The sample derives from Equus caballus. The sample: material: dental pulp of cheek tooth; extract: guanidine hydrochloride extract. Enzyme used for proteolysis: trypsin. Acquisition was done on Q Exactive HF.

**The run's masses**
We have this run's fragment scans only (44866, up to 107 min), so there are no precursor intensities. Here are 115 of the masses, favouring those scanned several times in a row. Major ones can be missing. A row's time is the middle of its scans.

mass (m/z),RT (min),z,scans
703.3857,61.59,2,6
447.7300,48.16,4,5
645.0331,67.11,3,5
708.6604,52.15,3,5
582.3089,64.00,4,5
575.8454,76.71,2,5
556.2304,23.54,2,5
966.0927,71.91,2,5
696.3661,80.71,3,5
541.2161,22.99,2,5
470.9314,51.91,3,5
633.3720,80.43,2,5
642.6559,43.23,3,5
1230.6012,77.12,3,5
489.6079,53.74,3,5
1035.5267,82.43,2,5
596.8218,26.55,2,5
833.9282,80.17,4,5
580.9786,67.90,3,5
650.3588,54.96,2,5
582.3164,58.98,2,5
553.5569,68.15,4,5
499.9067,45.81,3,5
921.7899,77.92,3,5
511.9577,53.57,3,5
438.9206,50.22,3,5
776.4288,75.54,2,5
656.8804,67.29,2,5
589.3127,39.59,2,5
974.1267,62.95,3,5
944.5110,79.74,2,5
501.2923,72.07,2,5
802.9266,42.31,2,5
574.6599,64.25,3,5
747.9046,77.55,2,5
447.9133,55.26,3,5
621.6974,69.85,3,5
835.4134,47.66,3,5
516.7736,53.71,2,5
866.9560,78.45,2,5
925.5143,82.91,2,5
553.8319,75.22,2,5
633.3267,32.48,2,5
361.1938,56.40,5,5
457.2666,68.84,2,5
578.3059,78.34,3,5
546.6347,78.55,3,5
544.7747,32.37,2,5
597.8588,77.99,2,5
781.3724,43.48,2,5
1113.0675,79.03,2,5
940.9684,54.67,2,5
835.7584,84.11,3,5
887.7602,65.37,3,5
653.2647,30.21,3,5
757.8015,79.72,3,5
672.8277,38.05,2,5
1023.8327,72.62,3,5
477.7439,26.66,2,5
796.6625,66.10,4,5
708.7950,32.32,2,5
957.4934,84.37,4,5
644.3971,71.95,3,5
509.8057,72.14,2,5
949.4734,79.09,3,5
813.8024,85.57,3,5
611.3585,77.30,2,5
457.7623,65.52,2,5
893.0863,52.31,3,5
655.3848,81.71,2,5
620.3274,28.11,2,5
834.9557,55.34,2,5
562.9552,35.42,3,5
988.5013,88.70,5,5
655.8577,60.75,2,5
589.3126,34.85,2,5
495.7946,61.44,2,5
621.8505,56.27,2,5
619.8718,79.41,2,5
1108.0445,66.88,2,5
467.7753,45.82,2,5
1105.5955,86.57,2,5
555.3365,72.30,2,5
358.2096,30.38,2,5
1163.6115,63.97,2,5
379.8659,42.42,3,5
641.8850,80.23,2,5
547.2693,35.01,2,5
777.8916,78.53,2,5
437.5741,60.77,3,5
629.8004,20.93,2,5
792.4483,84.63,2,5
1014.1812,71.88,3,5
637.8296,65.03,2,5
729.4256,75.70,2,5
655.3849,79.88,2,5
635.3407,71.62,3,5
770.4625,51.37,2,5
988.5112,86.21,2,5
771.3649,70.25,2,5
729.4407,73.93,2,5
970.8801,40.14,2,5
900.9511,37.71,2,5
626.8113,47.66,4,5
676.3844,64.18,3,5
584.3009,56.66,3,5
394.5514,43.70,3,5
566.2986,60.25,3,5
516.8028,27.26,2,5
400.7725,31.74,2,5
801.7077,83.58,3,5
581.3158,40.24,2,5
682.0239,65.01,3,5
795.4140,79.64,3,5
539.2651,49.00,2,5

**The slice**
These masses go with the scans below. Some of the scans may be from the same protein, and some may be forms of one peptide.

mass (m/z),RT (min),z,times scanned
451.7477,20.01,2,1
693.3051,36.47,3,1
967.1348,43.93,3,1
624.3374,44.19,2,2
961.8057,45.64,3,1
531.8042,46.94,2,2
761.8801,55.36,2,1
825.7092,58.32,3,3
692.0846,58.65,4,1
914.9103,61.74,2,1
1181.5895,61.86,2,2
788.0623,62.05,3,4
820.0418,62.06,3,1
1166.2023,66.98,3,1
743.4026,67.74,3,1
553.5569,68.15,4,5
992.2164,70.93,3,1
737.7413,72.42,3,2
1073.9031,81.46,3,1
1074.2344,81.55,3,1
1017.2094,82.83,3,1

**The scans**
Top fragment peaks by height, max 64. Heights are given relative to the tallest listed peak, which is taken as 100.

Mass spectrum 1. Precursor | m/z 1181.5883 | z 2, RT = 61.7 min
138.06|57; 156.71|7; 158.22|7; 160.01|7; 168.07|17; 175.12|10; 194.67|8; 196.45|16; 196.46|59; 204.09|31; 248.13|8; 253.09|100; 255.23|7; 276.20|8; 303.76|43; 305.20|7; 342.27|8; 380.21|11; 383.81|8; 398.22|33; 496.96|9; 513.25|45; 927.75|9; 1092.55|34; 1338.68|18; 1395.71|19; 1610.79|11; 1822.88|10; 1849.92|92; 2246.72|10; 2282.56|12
Peptide candidates:
1. FLHDPAASQGFVGC[Carbamidomethyl]ALSSTIQR | 0.90
From: Methanethiol oxidase (SELENBP1, A0A5F5PKV5)
Interpreted peaks: 175.12 (y1) | 1092.55 (y10) | 1338.68 (y12) | 1395.71 (y13) | 1610.79 (y15) | 1849.92 (y18) | 398.22 (b3) | 513.25 (b4) | 380.21 (b3-H2O)

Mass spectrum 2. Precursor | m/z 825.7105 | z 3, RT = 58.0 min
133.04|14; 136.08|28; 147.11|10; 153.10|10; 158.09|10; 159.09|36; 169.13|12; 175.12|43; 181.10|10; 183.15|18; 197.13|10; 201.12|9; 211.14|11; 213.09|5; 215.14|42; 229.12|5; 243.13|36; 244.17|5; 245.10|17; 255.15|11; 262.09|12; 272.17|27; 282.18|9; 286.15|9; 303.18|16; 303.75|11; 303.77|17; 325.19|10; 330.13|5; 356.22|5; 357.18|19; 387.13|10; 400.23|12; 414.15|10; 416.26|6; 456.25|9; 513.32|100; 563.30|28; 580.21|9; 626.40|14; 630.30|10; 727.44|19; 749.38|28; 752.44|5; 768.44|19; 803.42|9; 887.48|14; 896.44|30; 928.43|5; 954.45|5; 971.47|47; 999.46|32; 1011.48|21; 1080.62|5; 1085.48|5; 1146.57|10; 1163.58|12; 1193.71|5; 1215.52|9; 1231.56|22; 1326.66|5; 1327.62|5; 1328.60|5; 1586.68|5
Peptide candidates:
1. GTWERPGGSAPM[Oxidation]GYDFWYQPR isolated at M+1 | 0.70
2. GTWERPGGSAP[Oxidation]MGYDFWYQPR isolated at M+1 | 0.30
Positional isomers that this scan does not fully resolve.
From: Methanethiol oxidase (SELENBP1, A0A5F5PKV5)
Interpreted peaks for the first candidate: 175.12 (y1) | 272.17 (y2) | 400.23 (y3) | 563.30 (y4) | 749.38 (y5) | 896.44 (y6) | 1011.48 (y7) | 1231.56 (y9) | 630.30 (b5) | 928.43 (b9) | 999.46 (b10) | 158.09 (y1-NH3) | 255.15 (y2-NH3) | 971.47 (a10) | 580.21 (internal PM[Oxidation]GYD) | 136.08 (imm. Y) | 159.09 (imm. W)

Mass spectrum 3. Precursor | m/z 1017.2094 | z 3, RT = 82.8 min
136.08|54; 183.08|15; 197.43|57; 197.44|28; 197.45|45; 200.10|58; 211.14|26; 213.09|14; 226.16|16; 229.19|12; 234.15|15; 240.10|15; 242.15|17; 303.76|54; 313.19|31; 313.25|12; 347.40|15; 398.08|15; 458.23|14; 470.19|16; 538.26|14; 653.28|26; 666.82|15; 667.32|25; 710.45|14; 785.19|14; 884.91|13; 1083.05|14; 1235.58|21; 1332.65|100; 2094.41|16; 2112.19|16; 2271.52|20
Peptide candidates:
1. AQILVLTYPLVGNYGIPPDEVDEFGLSK isolated at M+2 | 0.55
From: Multifunctional protein CAD (CAD, A0A3Q2HXE5), if the peptide is right
Interpreted peaks: 234.15 (y2) | 1235.58 (y11) | 1332.65 (y12) | 666.82 (y12²⁺) | 200.10 (b2) | 313.19 (b3) | 183.08 (b2-NH3) | 653.28 (internal PPDEVD) | 136.08 (imm. Y) | 667.32 (y12²⁺ iso1)

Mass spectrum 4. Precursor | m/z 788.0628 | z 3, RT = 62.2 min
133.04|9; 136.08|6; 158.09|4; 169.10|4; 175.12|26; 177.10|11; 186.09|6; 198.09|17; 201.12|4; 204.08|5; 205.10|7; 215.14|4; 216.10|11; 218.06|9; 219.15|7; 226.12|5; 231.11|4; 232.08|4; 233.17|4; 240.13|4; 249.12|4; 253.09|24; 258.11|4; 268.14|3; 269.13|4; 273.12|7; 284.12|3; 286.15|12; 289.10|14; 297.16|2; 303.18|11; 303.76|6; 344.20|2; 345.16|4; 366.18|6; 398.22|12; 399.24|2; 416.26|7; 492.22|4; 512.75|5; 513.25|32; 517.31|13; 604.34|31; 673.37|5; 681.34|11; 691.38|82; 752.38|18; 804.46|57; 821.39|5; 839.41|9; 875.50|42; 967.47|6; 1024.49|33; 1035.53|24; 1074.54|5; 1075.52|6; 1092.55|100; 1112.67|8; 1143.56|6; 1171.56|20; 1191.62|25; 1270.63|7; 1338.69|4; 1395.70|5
Same neutral mass as scan 1, at another charge. The peaks in common include that scan's b3, b4, y1, y10, y12 and y13.
Peptide candidates:
1. FLHDPAASQGFVGC[Carbamidomethyl]ALSSTIQR | 0.99
From: Methanethiol oxidase (SELENBP1, A0A5F5PKV5)
Interpreted peaks: 175.12 (y1) | 303.18 (y2) | 416.26 (y3) | 517.31 (y4) | 604.34 (y5) | 691.38 (y6) | 804.46 (y7) | 875.50 (y8) | 1035.53 (y9) | 1092.55 (y10) | 1191.62 (y11) | 1338.69 (y12) | 1395.70 (y13) | 398.22 (b3) | 513.25 (b4) | 681.34 (b6) | 752.38 (b7) | 839.41 (b8) | 967.47 (b9) | 1024.49 (b10) | 512.75 (b10²⁺) | 1171.56 (b11) | 1270.63 (b12) | 158.09 (y1-NH3) | 286.15 (y2-NH3) | 399.24 (y3-NH3) | 673.37 (y6-H2O) | 1074.54 (y10-H2O) | 1075.52 (y10-NH3) | 821.39 (b8-H2O) | 233.17 (a2) | 1143.56 (a11) | 169.10 (internal PA) | 177.10 (internal GF-CO) | 186.09 (internal QG) | 198.09 (internal SQ-H2O) | 201.12 (internal LS) | 204.08 (internal C[Carbamidomethyl]A-CO) | 205.10 (internal GF) | 215.14 (internal TI) | 216.10 (internal SQ) | 218.06 (internal GC[Carbamidomethyl]) | 232.08 (internal C[Carbamidomethyl]A) | 240.13 (internal PAA) | 253.09 (internal HD) | 273.12 (internal SQG) | 284.12 (internal DPA) | 289.10 (internal GC[Carbamidomethyl]A) | 345.16 (internal C[Carbamidomethyl]AL) | 366.18 (internal LHD) | 133.04 (imm. C(cam))

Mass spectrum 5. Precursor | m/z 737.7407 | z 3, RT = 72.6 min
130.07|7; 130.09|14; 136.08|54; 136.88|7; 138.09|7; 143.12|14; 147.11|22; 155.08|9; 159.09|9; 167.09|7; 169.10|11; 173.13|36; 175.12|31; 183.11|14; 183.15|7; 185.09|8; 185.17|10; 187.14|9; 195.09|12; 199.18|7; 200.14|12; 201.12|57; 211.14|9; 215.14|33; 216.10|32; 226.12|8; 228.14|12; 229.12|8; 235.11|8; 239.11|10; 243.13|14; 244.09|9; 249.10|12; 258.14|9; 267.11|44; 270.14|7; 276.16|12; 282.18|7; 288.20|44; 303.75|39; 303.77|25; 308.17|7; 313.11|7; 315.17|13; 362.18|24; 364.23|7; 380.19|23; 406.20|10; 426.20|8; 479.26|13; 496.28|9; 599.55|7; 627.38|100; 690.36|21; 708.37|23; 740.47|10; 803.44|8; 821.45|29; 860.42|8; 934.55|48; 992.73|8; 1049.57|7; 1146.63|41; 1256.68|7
Peptide candidates:
1. HEIVQTLLMPDGHIPLEIR | 0.99
From: Methanethiol oxidase (SELENBP1, A0A5F5PKV5)
Interpreted peaks: 175.12 (y1) | 288.20 (y2) | 627.38 (y5) | 740.47 (y6) | 1049.57 (y9) | 1146.63 (y10) | 267.11 (b2) | 380.19 (b3) | 479.26 (b4) | 708.37 (b6) | 821.45 (b7) | 934.55 (b8) | 249.10 (b2-H2O) | 362.18 (b3-H2O) | 690.36 (b6-H2O) | 803.44 (b7-H2O) | 239.11 (a2) | 167.09 (internal GH-CO) | 183.15 (internal IP-CO) | 187.14 (internal TL-CO) | 195.09 (internal GH) | 200.14 (internal VQ-CO) | 211.14 (internal IP) | 215.14 (internal TL) | 228.14 (internal VQ) | 243.13 (internal EI) | 308.17 (internal GHI)

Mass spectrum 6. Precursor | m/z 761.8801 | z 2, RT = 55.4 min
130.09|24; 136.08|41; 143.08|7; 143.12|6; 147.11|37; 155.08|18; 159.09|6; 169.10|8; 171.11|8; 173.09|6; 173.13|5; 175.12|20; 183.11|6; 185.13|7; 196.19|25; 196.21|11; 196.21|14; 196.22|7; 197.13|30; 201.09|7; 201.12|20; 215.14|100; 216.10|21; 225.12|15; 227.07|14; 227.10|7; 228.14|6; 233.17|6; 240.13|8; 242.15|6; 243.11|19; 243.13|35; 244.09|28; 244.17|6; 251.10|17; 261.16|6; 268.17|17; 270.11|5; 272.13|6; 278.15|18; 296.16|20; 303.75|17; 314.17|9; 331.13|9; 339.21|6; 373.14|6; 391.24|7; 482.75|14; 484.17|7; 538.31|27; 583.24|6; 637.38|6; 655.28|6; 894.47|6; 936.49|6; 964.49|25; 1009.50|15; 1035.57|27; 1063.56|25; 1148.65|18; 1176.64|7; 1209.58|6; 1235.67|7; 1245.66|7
Peptide candidates:
1. ELAAEDEQVFLMK | 0.99
From: Dynein light intermediate chain (DYNC1LI2, A0A9L0QZ59)
Interpreted peaks: 147.11 (y1) | 278.15 (y2) | 391.24 (y3) | 538.31 (y4) | 637.38 (y5) | 894.47 (y7) | 1009.50 (y8) | 1209.58 (y10) | 243.13 (b2) | 314.17 (b3) | 130.09 (y1-NH3) | 225.12 (b2-H2O) | 296.16 (b3-H2O) | 215.14 (a2) | 272.13 (internal AAE) | 373.14 (internal DEQ)

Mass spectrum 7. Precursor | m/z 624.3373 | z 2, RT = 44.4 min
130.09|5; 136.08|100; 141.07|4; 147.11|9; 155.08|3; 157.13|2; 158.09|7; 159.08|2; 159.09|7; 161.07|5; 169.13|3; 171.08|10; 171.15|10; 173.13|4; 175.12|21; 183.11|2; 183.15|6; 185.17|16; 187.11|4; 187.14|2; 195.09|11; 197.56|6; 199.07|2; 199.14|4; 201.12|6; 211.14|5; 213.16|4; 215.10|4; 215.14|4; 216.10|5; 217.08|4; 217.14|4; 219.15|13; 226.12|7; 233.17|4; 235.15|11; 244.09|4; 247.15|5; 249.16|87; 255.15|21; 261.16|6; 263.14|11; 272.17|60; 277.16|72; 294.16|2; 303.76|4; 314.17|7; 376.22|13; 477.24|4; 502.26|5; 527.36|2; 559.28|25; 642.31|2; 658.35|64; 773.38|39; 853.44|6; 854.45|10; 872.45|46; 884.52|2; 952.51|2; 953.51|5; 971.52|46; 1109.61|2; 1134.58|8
Peptide candidates:
1. IYVVDVGTEPR | 0.99
From: Methanethiol oxidase (SELENBP1, A0A5F5PKV5)
Interpreted peaks: 175.12 (y1) | 272.17 (y2) | 502.26 (y4) | 559.28 (y5) | 658.35 (y6) | 773.38 (y7) | 872.45 (y8) | 971.52 (y9) | 1134.58 (y10) | 277.16 (b2) | 376.22 (b3) | 158.09 (y1-NH3) | 255.15 (y2-NH3) | 953.51 (y9-H2O) | 249.16 (a2) | 141.07 (internal GT-H2O) | 159.08 (internal GT) | 171.15 (internal VV-CO) | 187.11 (internal VD-CO) | 199.14 (internal VV) | 215.10 (internal VD) | 235.15 (internal YV-CO) | 263.14 (internal YV) | 314.17 (internal VVD) | 477.24 (internal YVVD) | 136.08 (imm. Y)

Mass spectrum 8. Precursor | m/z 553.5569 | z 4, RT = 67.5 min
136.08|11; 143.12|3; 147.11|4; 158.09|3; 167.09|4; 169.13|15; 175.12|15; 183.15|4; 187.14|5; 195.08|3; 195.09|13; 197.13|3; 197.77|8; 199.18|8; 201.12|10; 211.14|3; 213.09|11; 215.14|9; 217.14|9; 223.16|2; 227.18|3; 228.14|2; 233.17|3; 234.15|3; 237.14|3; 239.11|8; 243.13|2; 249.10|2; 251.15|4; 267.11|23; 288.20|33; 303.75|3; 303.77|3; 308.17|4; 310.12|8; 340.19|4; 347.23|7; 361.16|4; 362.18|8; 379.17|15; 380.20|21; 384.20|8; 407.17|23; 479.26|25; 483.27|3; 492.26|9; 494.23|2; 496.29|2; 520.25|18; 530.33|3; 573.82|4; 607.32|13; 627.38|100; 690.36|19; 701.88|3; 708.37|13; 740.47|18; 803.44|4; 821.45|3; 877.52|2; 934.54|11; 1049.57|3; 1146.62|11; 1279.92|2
Same neutral mass as scan 5, at another charge, but 5 min earlier. Recurring here: scan 5's b7, b8, y1, y2, y5, y6, y9 and y10.
Peptide candidates:
1. HEIVQTLLMPDGHIPLEIR | 0.99
From: Methanethiol oxidase (SELENBP1, A0A5F5PKV5)
Interpreted peaks: 175.12 (y1) | 288.20 (y2) | 530.33 (y4) | 627.38 (y5) | 740.47 (y6) | 877.52 (y7) | 1049.57 (y9) | 1146.62 (y10) | 573.82 (y10²⁺) | 267.11 (b2) | 380.20 (b3) | 479.26 (b4) | 607.32 (b5) | 708.37 (b6) | 821.45 (b7) | 934.54 (b8) | 158.09 (y1-NH3) | 249.10 (b2-H2O) | 362.18 (b3-H2O) | 690.36 (b6-H2O) | 803.44 (b7-H2O) | 239.11 (a2) | 167.09 (internal GH-CO) | 183.15 (internal IP-CO) | 187.14 (internal TL-CO) | 195.09 (internal GH) | 197.13 (internal TL-H2O) | 199.18 (internal LL-CO) | 211.14 (internal IP) | 213.09 (internal PD) | 215.14 (internal TL) | 223.16 (internal HI-CO) | 227.18 (internal LL) | 228.14 (internal VQ) | 243.13 (internal EI) | 251.15 (internal HI) | 308.17 (internal GHI) | 310.12 (internal DGH) | 340.19 (internal PLE) | 407.17 (internal PDGH) | 520.25 (internal PDGHI)

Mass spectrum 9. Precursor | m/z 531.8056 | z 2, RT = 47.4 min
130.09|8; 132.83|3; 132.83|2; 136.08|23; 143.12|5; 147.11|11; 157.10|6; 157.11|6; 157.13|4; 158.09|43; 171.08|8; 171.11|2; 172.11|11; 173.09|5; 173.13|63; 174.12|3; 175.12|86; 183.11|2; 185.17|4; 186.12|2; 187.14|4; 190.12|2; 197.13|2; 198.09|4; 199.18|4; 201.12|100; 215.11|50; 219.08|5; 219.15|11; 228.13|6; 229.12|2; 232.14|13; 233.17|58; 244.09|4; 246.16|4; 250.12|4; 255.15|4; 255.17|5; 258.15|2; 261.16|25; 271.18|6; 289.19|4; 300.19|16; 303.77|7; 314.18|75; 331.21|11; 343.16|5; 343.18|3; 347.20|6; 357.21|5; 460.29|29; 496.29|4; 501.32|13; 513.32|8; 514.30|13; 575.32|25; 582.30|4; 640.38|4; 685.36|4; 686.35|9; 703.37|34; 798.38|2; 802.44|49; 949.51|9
Peptide candidates:
1. LFVQDLTAR | 0.85
From: a variant or close relative of Kinesin-like protein (KIF5B, A0A9L0RR41)
Interpreted peaks: 175.12 (y1) | 246.16 (y2) | 347.20 (y3) | 460.29 (y4) | 575.32 (y5) | 703.37 (y6) | 802.44 (y7) | 949.51 (y8) | 261.16 (b2) | 157.11 (y1-H2O) | 158.09 (y1-NH3) | 685.36 (y6-H2O) | 686.35 (y6-NH3) | 343.18 (y6-H2O²⁺) | 233.17 (a2) | 173.09 (internal TA) | 201.12 (internal DL-CO) | 228.13 (internal VQ) | 229.12 (internal DL) | 244.09 (internal QD) | 343.16 (internal VQD)

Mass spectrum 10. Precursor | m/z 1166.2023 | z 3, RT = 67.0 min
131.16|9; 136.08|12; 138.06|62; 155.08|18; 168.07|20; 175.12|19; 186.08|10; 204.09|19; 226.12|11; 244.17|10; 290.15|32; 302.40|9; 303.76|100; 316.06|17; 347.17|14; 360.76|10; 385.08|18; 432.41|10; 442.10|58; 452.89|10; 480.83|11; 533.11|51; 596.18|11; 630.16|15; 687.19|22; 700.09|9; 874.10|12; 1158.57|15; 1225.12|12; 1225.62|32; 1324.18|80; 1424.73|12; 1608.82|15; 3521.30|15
Peptide candidates:
1. C[Pyro-carbamidomethyl]GDC[Carbamidomethyl]GPGYPTPQEAMKGPREEIVYLPC[Carbamidomethyl]IYR | 0.40
From: Methanethiol oxidase (SELENBP1, A0A5F5PKV5), if the peptide is right
Interpreted peaks: 175.12 (y1) | 1225.12 (y20²⁺) | 1324.18 (y22²⁺) | 316.06 (b3) | 533.11 (b5) | 630.16 (b6) | 687.19 (b7) | 136.08 (imm. Y) | 1225.62 (y20²⁺ iso1)

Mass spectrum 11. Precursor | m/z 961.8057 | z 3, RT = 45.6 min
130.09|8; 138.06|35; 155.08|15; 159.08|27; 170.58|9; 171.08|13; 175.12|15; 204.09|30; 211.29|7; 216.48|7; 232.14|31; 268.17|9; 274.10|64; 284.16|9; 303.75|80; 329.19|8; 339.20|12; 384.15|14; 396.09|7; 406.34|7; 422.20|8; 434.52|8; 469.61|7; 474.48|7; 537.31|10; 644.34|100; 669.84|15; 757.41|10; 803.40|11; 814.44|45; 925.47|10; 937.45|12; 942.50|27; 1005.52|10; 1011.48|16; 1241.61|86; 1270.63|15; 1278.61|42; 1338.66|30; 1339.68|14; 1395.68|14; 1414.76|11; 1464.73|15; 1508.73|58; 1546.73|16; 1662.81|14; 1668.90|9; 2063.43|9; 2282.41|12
Peptide candidates:
1. TGDAGPLGERGPP[Oxidation]GPP[Oxidation]GPP[Oxidation]GEQGLP[Oxidation]GLEGR | 0.65
From: Collagen type V alpha 3 chain (COL5A3, A0A9L0S3F4), if the peptide is right
Interpreted peaks: 175.12 (y1) | 232.14 (y2) | 644.34 (y6) | 757.41 (y7) | 814.44 (y8) | 942.50 (y9) | 1241.61 (y12) | 1338.66 (y13) | 669.84 (y13²⁺) | 1395.68 (y14) | 1508.73 (y15) | 803.40 (y16²⁺) | 1662.81 (y17) | 159.08 (b2) | 274.10 (b3) | 1011.48 (b11) | 1278.61 (b14) | 925.47 (y9-NH3) | 384.15 (b5-H2O) | 155.08 (internal GP) | 171.08 (internal P[Oxidation]G) | 268.17 (internal GPL) | 284.16 (internal GLP[Oxidation]) | 339.20 (internal AGPL)

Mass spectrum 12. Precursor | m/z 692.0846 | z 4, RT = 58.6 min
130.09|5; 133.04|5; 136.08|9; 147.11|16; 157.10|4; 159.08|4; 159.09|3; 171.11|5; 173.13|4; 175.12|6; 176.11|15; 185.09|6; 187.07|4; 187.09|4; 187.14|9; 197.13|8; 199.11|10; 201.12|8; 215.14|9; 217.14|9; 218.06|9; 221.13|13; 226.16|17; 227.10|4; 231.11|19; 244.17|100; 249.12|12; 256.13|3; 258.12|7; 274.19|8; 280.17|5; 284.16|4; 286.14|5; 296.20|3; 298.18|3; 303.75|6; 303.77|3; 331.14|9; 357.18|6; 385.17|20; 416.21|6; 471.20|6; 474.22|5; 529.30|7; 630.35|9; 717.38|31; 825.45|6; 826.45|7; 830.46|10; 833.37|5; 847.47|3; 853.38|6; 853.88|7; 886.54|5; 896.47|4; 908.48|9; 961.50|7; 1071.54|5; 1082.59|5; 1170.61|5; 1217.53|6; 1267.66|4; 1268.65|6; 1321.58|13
Peptide candidates:
1. C[Carbamidomethyl]GLGTPHTSHC[Carbamidomethyl]LPTGEVMISTLGDPK | 0.90
From: Methanethiol oxidase (SELENBP1, A0A5F5PKV5)
Interpreted peaks: 147.11 (y1) | 244.17 (y2) | 416.21 (y4) | 529.30 (y5) | 630.35 (y6) | 717.38 (y7) | 830.46 (y8) | 961.50 (y9) | 218.06 (b2) | 331.14 (b3) | 1321.58 (b12) | 853.38 (b16²⁺) | 130.09 (y1-NH3) | 226.16 (y2-H2O) | 471.20 (b5-H2O) | 133.04 (a1) | 159.08 (internal GT) | 171.11 (internal GL) | 173.13 (internal IS-CO) | 187.07 (internal GE) | 187.14 (internal TL-CO) | 197.13 (internal TL-H2O) | 199.11 (internal TP) | 201.12 (internal IS) | 215.14 (internal TL) | 256.13 (internal GTP) | 286.14 (internal GEV) | 385.17 (internal PTGE) | 853.88 (b16²⁺ iso1)

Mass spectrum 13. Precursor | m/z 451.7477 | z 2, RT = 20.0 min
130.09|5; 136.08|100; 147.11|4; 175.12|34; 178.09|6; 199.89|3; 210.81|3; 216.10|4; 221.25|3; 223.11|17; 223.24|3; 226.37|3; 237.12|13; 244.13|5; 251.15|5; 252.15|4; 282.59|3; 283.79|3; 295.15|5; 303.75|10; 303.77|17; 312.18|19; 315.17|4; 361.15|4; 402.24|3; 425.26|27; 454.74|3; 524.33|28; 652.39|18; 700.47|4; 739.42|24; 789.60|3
Peptide candidates:
1. YSQVIHR | 0.99
From: Methanethiol oxidase (SELENBP1, A0A5F5PKV5)
Interpreted peaks: 175.12 (y1) | 312.18 (y2) | 425.26 (y3) | 524.33 (y4) | 652.39 (y5) | 739.42 (y6) | 295.15 (y2-NH3) | 361.15 (b3-H2O) | 223.11 (a2) | 216.10 (internal SQ) | 251.15 (internal IH) | 315.17 (internal SQV) | 136.08 (imm. Y)

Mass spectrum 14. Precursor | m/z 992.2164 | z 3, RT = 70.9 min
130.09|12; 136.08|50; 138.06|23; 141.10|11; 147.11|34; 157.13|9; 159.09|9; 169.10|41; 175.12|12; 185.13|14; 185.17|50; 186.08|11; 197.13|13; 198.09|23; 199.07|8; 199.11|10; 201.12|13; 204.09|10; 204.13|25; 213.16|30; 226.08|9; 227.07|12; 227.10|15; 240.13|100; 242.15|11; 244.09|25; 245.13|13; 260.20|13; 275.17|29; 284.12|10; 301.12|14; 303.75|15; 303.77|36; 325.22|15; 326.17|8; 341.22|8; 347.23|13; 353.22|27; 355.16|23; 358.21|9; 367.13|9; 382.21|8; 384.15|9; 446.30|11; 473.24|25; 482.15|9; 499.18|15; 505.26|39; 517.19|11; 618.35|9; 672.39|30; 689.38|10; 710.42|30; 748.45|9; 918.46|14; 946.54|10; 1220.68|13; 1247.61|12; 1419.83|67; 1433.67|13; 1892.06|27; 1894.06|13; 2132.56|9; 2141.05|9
Peptide candidates:
1. LVQDGTDPAALPFLDPNARPLVPEVSIK isolated at M+2 | 0.90
From: Multifunctional protein CAD (CAD, A0A3Q2HXE5)
Interpreted peaks: 147.11 (y1) | 260.20 (y2) | 347.23 (y3) | 446.30 (y4) | 672.39 (y6) | 1419.83 (y13) | 710.42 (y13²⁺) | 1892.06 (y17) | 946.54 (y17²⁺) | 213.16 (b2) | 341.22 (b3) | 130.09 (y1-NH3) | 185.17 (a2) | 240.13 (internal PAA) | 284.12 (internal DPA) | 301.12 (internal QDG) | 326.17 (internal LDP) | 353.22 (internal PAAL) | 355.16 (internal DPAA) | 358.21 (internal LPF) | 473.24 (internal PFLD)

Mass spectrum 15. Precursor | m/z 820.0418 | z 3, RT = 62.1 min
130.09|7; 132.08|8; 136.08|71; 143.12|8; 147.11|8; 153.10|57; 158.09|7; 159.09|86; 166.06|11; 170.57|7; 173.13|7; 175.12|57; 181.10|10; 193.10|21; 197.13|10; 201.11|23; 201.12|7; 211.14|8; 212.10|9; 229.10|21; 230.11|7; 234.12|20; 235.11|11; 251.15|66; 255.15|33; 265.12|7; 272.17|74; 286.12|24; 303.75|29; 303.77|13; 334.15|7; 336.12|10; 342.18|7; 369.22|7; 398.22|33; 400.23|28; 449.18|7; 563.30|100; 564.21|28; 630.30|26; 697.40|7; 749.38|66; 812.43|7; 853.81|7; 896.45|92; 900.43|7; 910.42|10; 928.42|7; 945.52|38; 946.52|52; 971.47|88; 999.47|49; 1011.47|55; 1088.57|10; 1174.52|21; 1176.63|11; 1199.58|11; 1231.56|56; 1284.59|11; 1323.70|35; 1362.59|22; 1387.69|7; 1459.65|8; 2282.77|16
Peptide candidates:
1. GTWERPGGSAPMGYDFWYQPR | 0.99
From: Methanethiol oxidase (SELENBP1, A0A5F5PKV5)
Interpreted peaks: 175.12 (y1) | 272.17 (y2) | 400.23 (y3) | 563.30 (y4) | 749.38 (y5) | 896.45 (y6) | 1011.47 (y7) | 1174.52 (y8) | 1231.56 (y9) | 1362.59 (y10) | 1459.65 (y11) | 630.30 (b5) | 928.42 (b9) | 999.47 (b10) | 1284.59 (b13) | 158.09 (y1-NH3) | 255.15 (y2-NH3) | 910.42 (b9-H2O) | 900.43 (a9) | 971.47 (a10) | 201.11 (internal PM-CO) | 212.10 (internal PGG) | 229.10 (internal PM) | 286.12 (internal PMG) | 334.15 (internal FW) | 336.12 (internal GYD) | 449.18 (internal DFW) | 564.21 (internal PMGYD) | 136.08 (imm. Y) | 159.09 (imm. W)

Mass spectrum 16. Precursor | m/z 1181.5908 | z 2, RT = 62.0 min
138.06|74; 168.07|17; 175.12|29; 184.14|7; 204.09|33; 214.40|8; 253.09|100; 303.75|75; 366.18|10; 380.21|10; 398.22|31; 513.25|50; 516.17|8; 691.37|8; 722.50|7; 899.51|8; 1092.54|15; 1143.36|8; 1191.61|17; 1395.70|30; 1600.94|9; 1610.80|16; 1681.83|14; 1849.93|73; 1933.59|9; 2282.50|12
Same neutral mass as scan 4, at another charge and at about the same time. The peaks in common include that scan's b3, b4, y1, y6, y10, y11 and y13.
Peptide candidates:
1. FLHDPAASQGFVGC[Carbamidomethyl]ALSSTIQR | 0.90
From: Methanethiol oxidase (SELENBP1, A0A5F5PKV5)
Interpreted peaks: 175.12 (y1) | 691.37 (y6) | 1092.54 (y10) | 1191.61 (y11) | 1395.70 (y13) | 1610.80 (y15) | 1681.83 (y16) | 1849.93 (y18) | 398.22 (b3) | 513.25 (b4) | 380.21 (b3-H2O) | 253.09 (internal HD) | 366.18 (internal LHD)

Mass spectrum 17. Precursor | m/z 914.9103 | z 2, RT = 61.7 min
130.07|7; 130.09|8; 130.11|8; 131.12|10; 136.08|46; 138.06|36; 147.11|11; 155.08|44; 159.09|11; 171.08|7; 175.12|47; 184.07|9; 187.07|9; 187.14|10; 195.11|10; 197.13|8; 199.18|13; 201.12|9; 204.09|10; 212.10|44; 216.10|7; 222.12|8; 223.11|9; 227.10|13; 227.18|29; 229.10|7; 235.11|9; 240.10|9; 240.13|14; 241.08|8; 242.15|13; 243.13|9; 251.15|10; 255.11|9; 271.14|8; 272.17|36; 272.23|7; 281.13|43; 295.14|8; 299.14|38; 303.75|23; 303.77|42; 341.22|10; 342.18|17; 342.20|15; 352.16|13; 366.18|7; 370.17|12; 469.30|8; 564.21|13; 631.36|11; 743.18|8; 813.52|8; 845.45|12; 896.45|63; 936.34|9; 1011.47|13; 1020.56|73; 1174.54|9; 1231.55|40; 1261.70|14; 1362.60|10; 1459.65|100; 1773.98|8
Against scan 15, this peptide measures about 629.30 Da lighter. Recurring here: that scan's y1, y2, y6, y7, y8, y9, y10 and y11. Shifted by that mass: scan 15's b10 to 370.17 (b5 here).
Peptide candidates:
1. PGGSAPMGYDFWYQPR | 0.99
From: Methanethiol oxidase (SELENBP1, A0A5F5PKV5)
Interpreted peaks: 175.12 (y1) | 272.17 (y2) | 896.45 (y6) | 1011.47 (y7) | 1174.54 (y8) | 1231.55 (y9) | 1362.60 (y10) | 1459.65 (y11) | 155.08 (b2) | 212.10 (b3) | 299.14 (b4) | 370.17 (b5) | 281.13 (b4-H2O) | 352.16 (b5-H2O) | 271.14 (a4) | 342.18 (a5) | 216.10 (internal GSA) | 229.10 (internal PM) | 564.21 (internal PMGYD) | 136.08 (imm. Y) | 159.09 (imm. W)

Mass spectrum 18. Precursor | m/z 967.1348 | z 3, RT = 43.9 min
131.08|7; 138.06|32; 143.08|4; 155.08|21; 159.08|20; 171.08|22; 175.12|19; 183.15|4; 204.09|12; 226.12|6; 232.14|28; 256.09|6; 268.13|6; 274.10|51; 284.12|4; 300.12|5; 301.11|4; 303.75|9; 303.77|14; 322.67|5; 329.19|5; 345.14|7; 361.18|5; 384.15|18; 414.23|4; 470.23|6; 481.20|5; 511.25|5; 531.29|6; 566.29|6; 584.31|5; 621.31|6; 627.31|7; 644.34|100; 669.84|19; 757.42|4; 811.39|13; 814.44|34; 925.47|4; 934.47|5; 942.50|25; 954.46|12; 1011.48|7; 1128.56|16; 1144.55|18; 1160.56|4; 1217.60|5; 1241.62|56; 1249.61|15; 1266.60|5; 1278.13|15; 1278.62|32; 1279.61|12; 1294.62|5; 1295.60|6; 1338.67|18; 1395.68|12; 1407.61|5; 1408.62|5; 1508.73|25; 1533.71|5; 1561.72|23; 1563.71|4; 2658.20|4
Peptide candidates:
1. TGDAGPLGERGPP[Oxidation]GP[Oxidation]P[Oxidation]GPP[Oxidation]GEQGLP[Oxidation]GLEGR | 0.65
From: Collagen type V alpha 3 chain (COL5A3, A0A9L0S3F4), if the peptide is right
Interpreted peaks: 175.12 (y1) | 232.14 (y2) | 361.18 (y3) | 531.29 (y5) | 644.34 (y6) | 322.67 (y6²⁺) | 757.42 (y7) | 814.44 (y8) | 942.50 (y9) | 1128.56 (y11) | 1241.62 (y12) | 621.31 (y12²⁺) | 1338.67 (y13) | 669.84 (y13²⁺) | 1395.68 (y14) | 1508.73 (y15) | 811.39 (y16²⁺) | 1144.55 (y23²⁺) | 1249.61 (y25²⁺) | 1278.13 (y26²⁺) | 159.08 (b2) | 274.10 (b3) | 345.14 (b4) | 954.46 (b10) | 1011.48 (b11) | 1278.62 (b14) | 1561.72 (b17) | 627.31 (y6-NH3) | 925.47 (y9-NH3) | 256.09 (b3-H2O) | 384.15 (b5-H2O) | 481.20 (b6-H2O) | 131.08 (a2) | 143.08 (internal P[Oxidation]G-CO) | 155.08 (internal GP) | 171.08 (internal P[Oxidation]G) | 226.12 (internal AGP) | 268.13 (internal GPP[Oxidation]) | 284.12 (internal P[Oxidation]GP[Oxidation]) | 300.12 (internal P[Oxidation]GE) | 301.11 (internal GDAG) | 470.23 (internal P[Oxidation]GLEG)

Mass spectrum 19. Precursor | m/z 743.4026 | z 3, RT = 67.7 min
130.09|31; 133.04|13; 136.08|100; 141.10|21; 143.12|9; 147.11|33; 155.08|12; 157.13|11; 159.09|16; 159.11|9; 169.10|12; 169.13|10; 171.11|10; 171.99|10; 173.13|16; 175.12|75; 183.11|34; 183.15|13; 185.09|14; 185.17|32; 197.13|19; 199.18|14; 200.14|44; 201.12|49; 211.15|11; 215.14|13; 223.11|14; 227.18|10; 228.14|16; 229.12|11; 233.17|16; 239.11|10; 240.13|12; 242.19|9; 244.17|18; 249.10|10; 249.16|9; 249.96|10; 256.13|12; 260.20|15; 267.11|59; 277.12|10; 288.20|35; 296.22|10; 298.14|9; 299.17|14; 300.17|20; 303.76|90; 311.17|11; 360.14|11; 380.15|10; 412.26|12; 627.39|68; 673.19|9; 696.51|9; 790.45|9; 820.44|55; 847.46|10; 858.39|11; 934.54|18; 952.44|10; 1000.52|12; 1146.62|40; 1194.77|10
Peptide candidates:
1. HEIVQTLLM[Oxidation]PDGHIPLEIR isolated at M+1 | 0.60
From: Methanethiol oxidase (SELENBP1, A0A5F5PKV5), if the peptide is right
Interpreted peaks: 175.12 (y1) | 288.20 (y2) | 627.39 (y5) | 1146.62 (y10) | 267.11 (b2) | 240.13 (b4²⁺) | 934.54 (b8) | 249.10 (b2-H2O) | 239.11 (a2)

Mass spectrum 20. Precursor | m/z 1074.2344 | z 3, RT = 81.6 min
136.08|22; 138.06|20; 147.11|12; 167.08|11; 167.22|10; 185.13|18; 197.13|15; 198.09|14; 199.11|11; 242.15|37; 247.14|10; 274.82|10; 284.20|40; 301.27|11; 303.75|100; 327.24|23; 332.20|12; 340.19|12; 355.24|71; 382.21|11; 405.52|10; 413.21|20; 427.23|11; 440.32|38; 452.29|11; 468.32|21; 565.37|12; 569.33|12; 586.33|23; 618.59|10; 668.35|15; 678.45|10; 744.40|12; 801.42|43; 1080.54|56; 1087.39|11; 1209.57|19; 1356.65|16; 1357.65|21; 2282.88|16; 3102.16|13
Peptide candidates:
1. LALGIPLPELSNSVTGGTAAFEPSLDYC[Carbamidomethyl]VVK isolated at M+2 | 0.85
From: Multifunctional protein CAD (CAD, A0A3Q2HXE5)
Interpreted peaks: 147.11 (y1) | 668.35 (y5) | 1080.54 (y9) | 1209.57 (y10) | 1356.65 (y11) | 185.13 (b2) | 355.24 (b4) | 468.32 (b5) | 565.37 (b6) | 678.45 (b7) | 327.24 (y3-H2O) | 440.32 (a5) | 242.15 (internal ALG) | 284.20 (internal LGI) | 340.19 (internal LPE) | 413.21 (internal PSLD) | 136.08 (imm. Y) | 1357.65 (y11 iso1)

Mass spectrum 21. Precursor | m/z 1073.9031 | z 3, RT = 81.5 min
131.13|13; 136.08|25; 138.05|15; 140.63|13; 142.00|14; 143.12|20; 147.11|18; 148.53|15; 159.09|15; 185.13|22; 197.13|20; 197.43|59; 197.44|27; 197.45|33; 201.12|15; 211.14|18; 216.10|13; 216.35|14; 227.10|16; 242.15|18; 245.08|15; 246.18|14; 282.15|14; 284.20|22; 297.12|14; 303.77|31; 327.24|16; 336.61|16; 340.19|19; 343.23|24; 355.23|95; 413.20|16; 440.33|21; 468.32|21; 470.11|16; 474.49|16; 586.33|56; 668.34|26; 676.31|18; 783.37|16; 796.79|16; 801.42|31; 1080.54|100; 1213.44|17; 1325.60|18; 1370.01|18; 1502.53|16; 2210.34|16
Peptide candidates:
1. LALGIPLPELSNSVTGGTAAFEPSLDYC[Carbamidomethyl]VVK isolated at M+1 | 0.85
From: Multifunctional protein CAD (CAD, A0A3Q2HXE5)
Interpreted peaks: 147.11 (y1) | 246.18 (y2) | 668.34 (y5) | 783.37 (y6) | 1080.54 (y9) | 185.13 (b2) | 355.23 (b4) | 468.32 (b5) | 327.24 (y3-H2O) | 440.33 (a5) | 216.10 (internal TGG) | 242.15 (internal ALG) | 284.20 (internal LGI) | 340.19 (internal LPE) | 413.20 (internal PSLD) | 136.08 (imm. Y)

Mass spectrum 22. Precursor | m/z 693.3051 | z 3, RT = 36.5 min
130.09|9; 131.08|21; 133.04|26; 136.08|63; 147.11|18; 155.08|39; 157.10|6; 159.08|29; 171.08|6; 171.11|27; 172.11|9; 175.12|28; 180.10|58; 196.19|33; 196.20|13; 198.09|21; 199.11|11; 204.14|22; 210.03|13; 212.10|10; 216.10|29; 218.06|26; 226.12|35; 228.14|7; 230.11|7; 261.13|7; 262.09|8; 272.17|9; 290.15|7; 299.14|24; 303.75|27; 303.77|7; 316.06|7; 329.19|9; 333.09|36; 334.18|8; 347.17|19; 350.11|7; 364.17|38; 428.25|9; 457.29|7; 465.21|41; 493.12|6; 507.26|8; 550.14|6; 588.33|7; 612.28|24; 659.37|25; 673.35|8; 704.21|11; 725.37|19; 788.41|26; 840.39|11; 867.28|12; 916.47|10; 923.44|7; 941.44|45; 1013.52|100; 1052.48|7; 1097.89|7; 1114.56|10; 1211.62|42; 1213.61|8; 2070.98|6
Peptide candidates:
1. C[Carbamidomethyl]GDC[Carbamidomethyl]GPGYPTPQEAMKGPR | 0.99
From: Methanethiol oxidase (SELENBP1, A0A5F5PKV5)
Interpreted peaks: 175.12 (y1) | 272.17 (y2) | 329.19 (y3) | 457.29 (y4) | 588.33 (y5) | 659.37 (y6) | 788.41 (y7) | 916.47 (y8) | 1013.52 (y9) | 507.26 (y9²⁺) | 1114.56 (y10) | 1211.62 (y11) | 218.06 (b2) | 333.09 (b3) | 493.12 (b4) | 550.14 (b5) | 704.21 (b7) | 867.28 (b8) | 133.04 (a1) | 212.10 (internal GPG) | 136.08 (imm. Y)

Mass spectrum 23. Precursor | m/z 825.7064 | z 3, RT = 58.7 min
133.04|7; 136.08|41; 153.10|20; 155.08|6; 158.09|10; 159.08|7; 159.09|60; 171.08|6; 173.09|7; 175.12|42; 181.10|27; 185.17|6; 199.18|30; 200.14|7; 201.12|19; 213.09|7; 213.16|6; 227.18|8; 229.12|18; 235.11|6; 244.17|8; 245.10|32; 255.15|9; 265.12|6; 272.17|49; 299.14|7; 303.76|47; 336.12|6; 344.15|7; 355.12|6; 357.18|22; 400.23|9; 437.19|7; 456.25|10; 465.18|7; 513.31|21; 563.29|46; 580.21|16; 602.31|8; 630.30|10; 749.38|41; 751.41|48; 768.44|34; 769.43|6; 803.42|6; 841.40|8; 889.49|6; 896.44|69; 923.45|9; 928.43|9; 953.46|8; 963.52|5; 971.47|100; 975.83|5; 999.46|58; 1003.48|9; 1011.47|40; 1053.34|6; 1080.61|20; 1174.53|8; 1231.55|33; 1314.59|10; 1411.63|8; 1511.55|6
Peptide candidates:
1. GTWERPGGSAPM[Oxidation]GYDFWYQPR isolated at M+1 | 0.70
2. GTWERPGGSAP[Oxidation]MGYDFWYQPR isolated at M+1 | 0.25
Positional isomers that this scan does not fully resolve.
From: Methanethiol oxidase (SELENBP1, A0A5F5PKV5)
Interpreted peaks for the first candidate: 175.12 (y1) | 272.17 (y2) | 400.23 (y3) | 563.29 (y4) | 749.38 (y5) | 896.44 (y6) | 1011.47 (y7) | 1174.53 (y8) | 1231.55 (y9) | 159.08 (b2) | 630.30 (b5) | 841.40 (b8) | 928.43 (b9) | 999.46 (b10) | 158.09 (y1-NH3) | 255.15 (y2-NH3) | 1314.59 (y10-CH4SO) | 602.31 (a5) | 971.47 (a10) | 155.08 (internal PG) | 245.10 (internal PM[Oxidation]) | 299.14 (internal PGGS) | 336.12 (internal GYD) | 465.18 (internal PM[Oxidation]GY) | 580.21 (internal PM[Oxidation]GYD) | 136.08 (imm. Y) | 159.09 (imm. W)

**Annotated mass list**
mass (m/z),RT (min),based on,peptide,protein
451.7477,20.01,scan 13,YSQVIHR,SELENBP1
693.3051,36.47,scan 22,C[Carbamidomethyl]GDC[Carbamidomethyl]GPGYPTPQEAMKGPR,SELENBP1
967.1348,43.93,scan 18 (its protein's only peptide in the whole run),TGDAGPLGERGPP[Oxidation]GP[Oxidation]P[Oxidation]GPP[Oxidation]GEQGLP[Oxidation]GLEGR (uncertain),"COL5A3, if the peptide is right (rests on one peptide)"
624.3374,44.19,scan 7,IYVVDVGTEPR,SELENBP1
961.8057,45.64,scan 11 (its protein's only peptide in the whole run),TGDAGPLGERGPP[Oxidation]GPP[Oxidation]GPP[Oxidation]GEQGLP[Oxidation]GLEGR (uncertain),"COL5A3, if the peptide is right (rests on one peptide)"
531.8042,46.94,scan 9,LFVQDLTAR,a variant or close relative of KIF5B
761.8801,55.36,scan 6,ELAAEDEQVFLMK,DYNC1LI2
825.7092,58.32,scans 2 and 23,GTWERPGGSAPM[Oxidation]GYDFWYQPR isolated at M+1 (site uncertain),SELENBP1
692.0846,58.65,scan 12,C[Carbamidomethyl]GLGTPHTSHC[Carbamidomethyl]LPTGEVMISTLGDPK,SELENBP1
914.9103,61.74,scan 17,PGGSAPMGYDFWYQPR,SELENBP1
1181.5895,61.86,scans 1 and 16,FLHDPAASQGFVGC[Carbamidomethyl]ALSSTIQR,SELENBP1
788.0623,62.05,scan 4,FLHDPAASQGFVGC[Carbamidomethyl]ALSSTIQR,SELENBP1
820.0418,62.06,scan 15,GTWERPGGSAPMGYDFWYQPR,SELENBP1
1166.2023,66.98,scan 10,C[Pyro-carbamidomethyl]GDC[Carbamidomethyl]GPGYPTPQEAMKGPREEIVYLPC[Carbamidomethyl]IYR (only a guess),"SELENBP1, if the peptide is right"
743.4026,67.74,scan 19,HEIVQTLLM[Oxidation]PDGHIPLEIR isolated at M+1 (uncertain),"SELENBP1, if the peptide is right"
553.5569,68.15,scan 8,HEIVQTLLMPDGHIPLEIR,SELENBP1
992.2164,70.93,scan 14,LVQDGTDPAALPFLDPNARPLVPEVSIK isolated at M+2,CAD
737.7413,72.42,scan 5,HEIVQTLLMPDGHIPLEIR,SELENBP1
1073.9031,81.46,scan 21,LALGIPLPELSNSVTGGTAAFEPSLDYC[Carbamidomethyl]VVK isolated at M+1,CAD
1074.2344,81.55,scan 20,LALGIPLPELSNSVTGGTAAFEPSLDYC[Carbamidomethyl]VVK isolated at M+2,CAD
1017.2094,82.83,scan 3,AQILVLTYPLVGNYGIPPDEVDEFGLSK isolated at M+2 (uncertain),"CAD, if the peptide is right"

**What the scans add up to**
- Scans 1, 2, 4, 5, 7, 8, 12, 13, 15, 16, 17, 22 and 23: 8 peptides of Methanethiol oxidase (SELENBP1, A0A5F5PKV5). These scans cover residues 31-49, 82-88, 130-140, 157-182, 201-221 and 262-302 of its 498 residues. Scans 10 and 19 may belong here too.
- Scans 14, 20 and 21: 2 peptides of Multifunctional protein CAD (CAD, A0A3Q2HXE5). These scans cover residues 138-165 and 709-739 of its 2242 residues. Scan 3 may belong here too.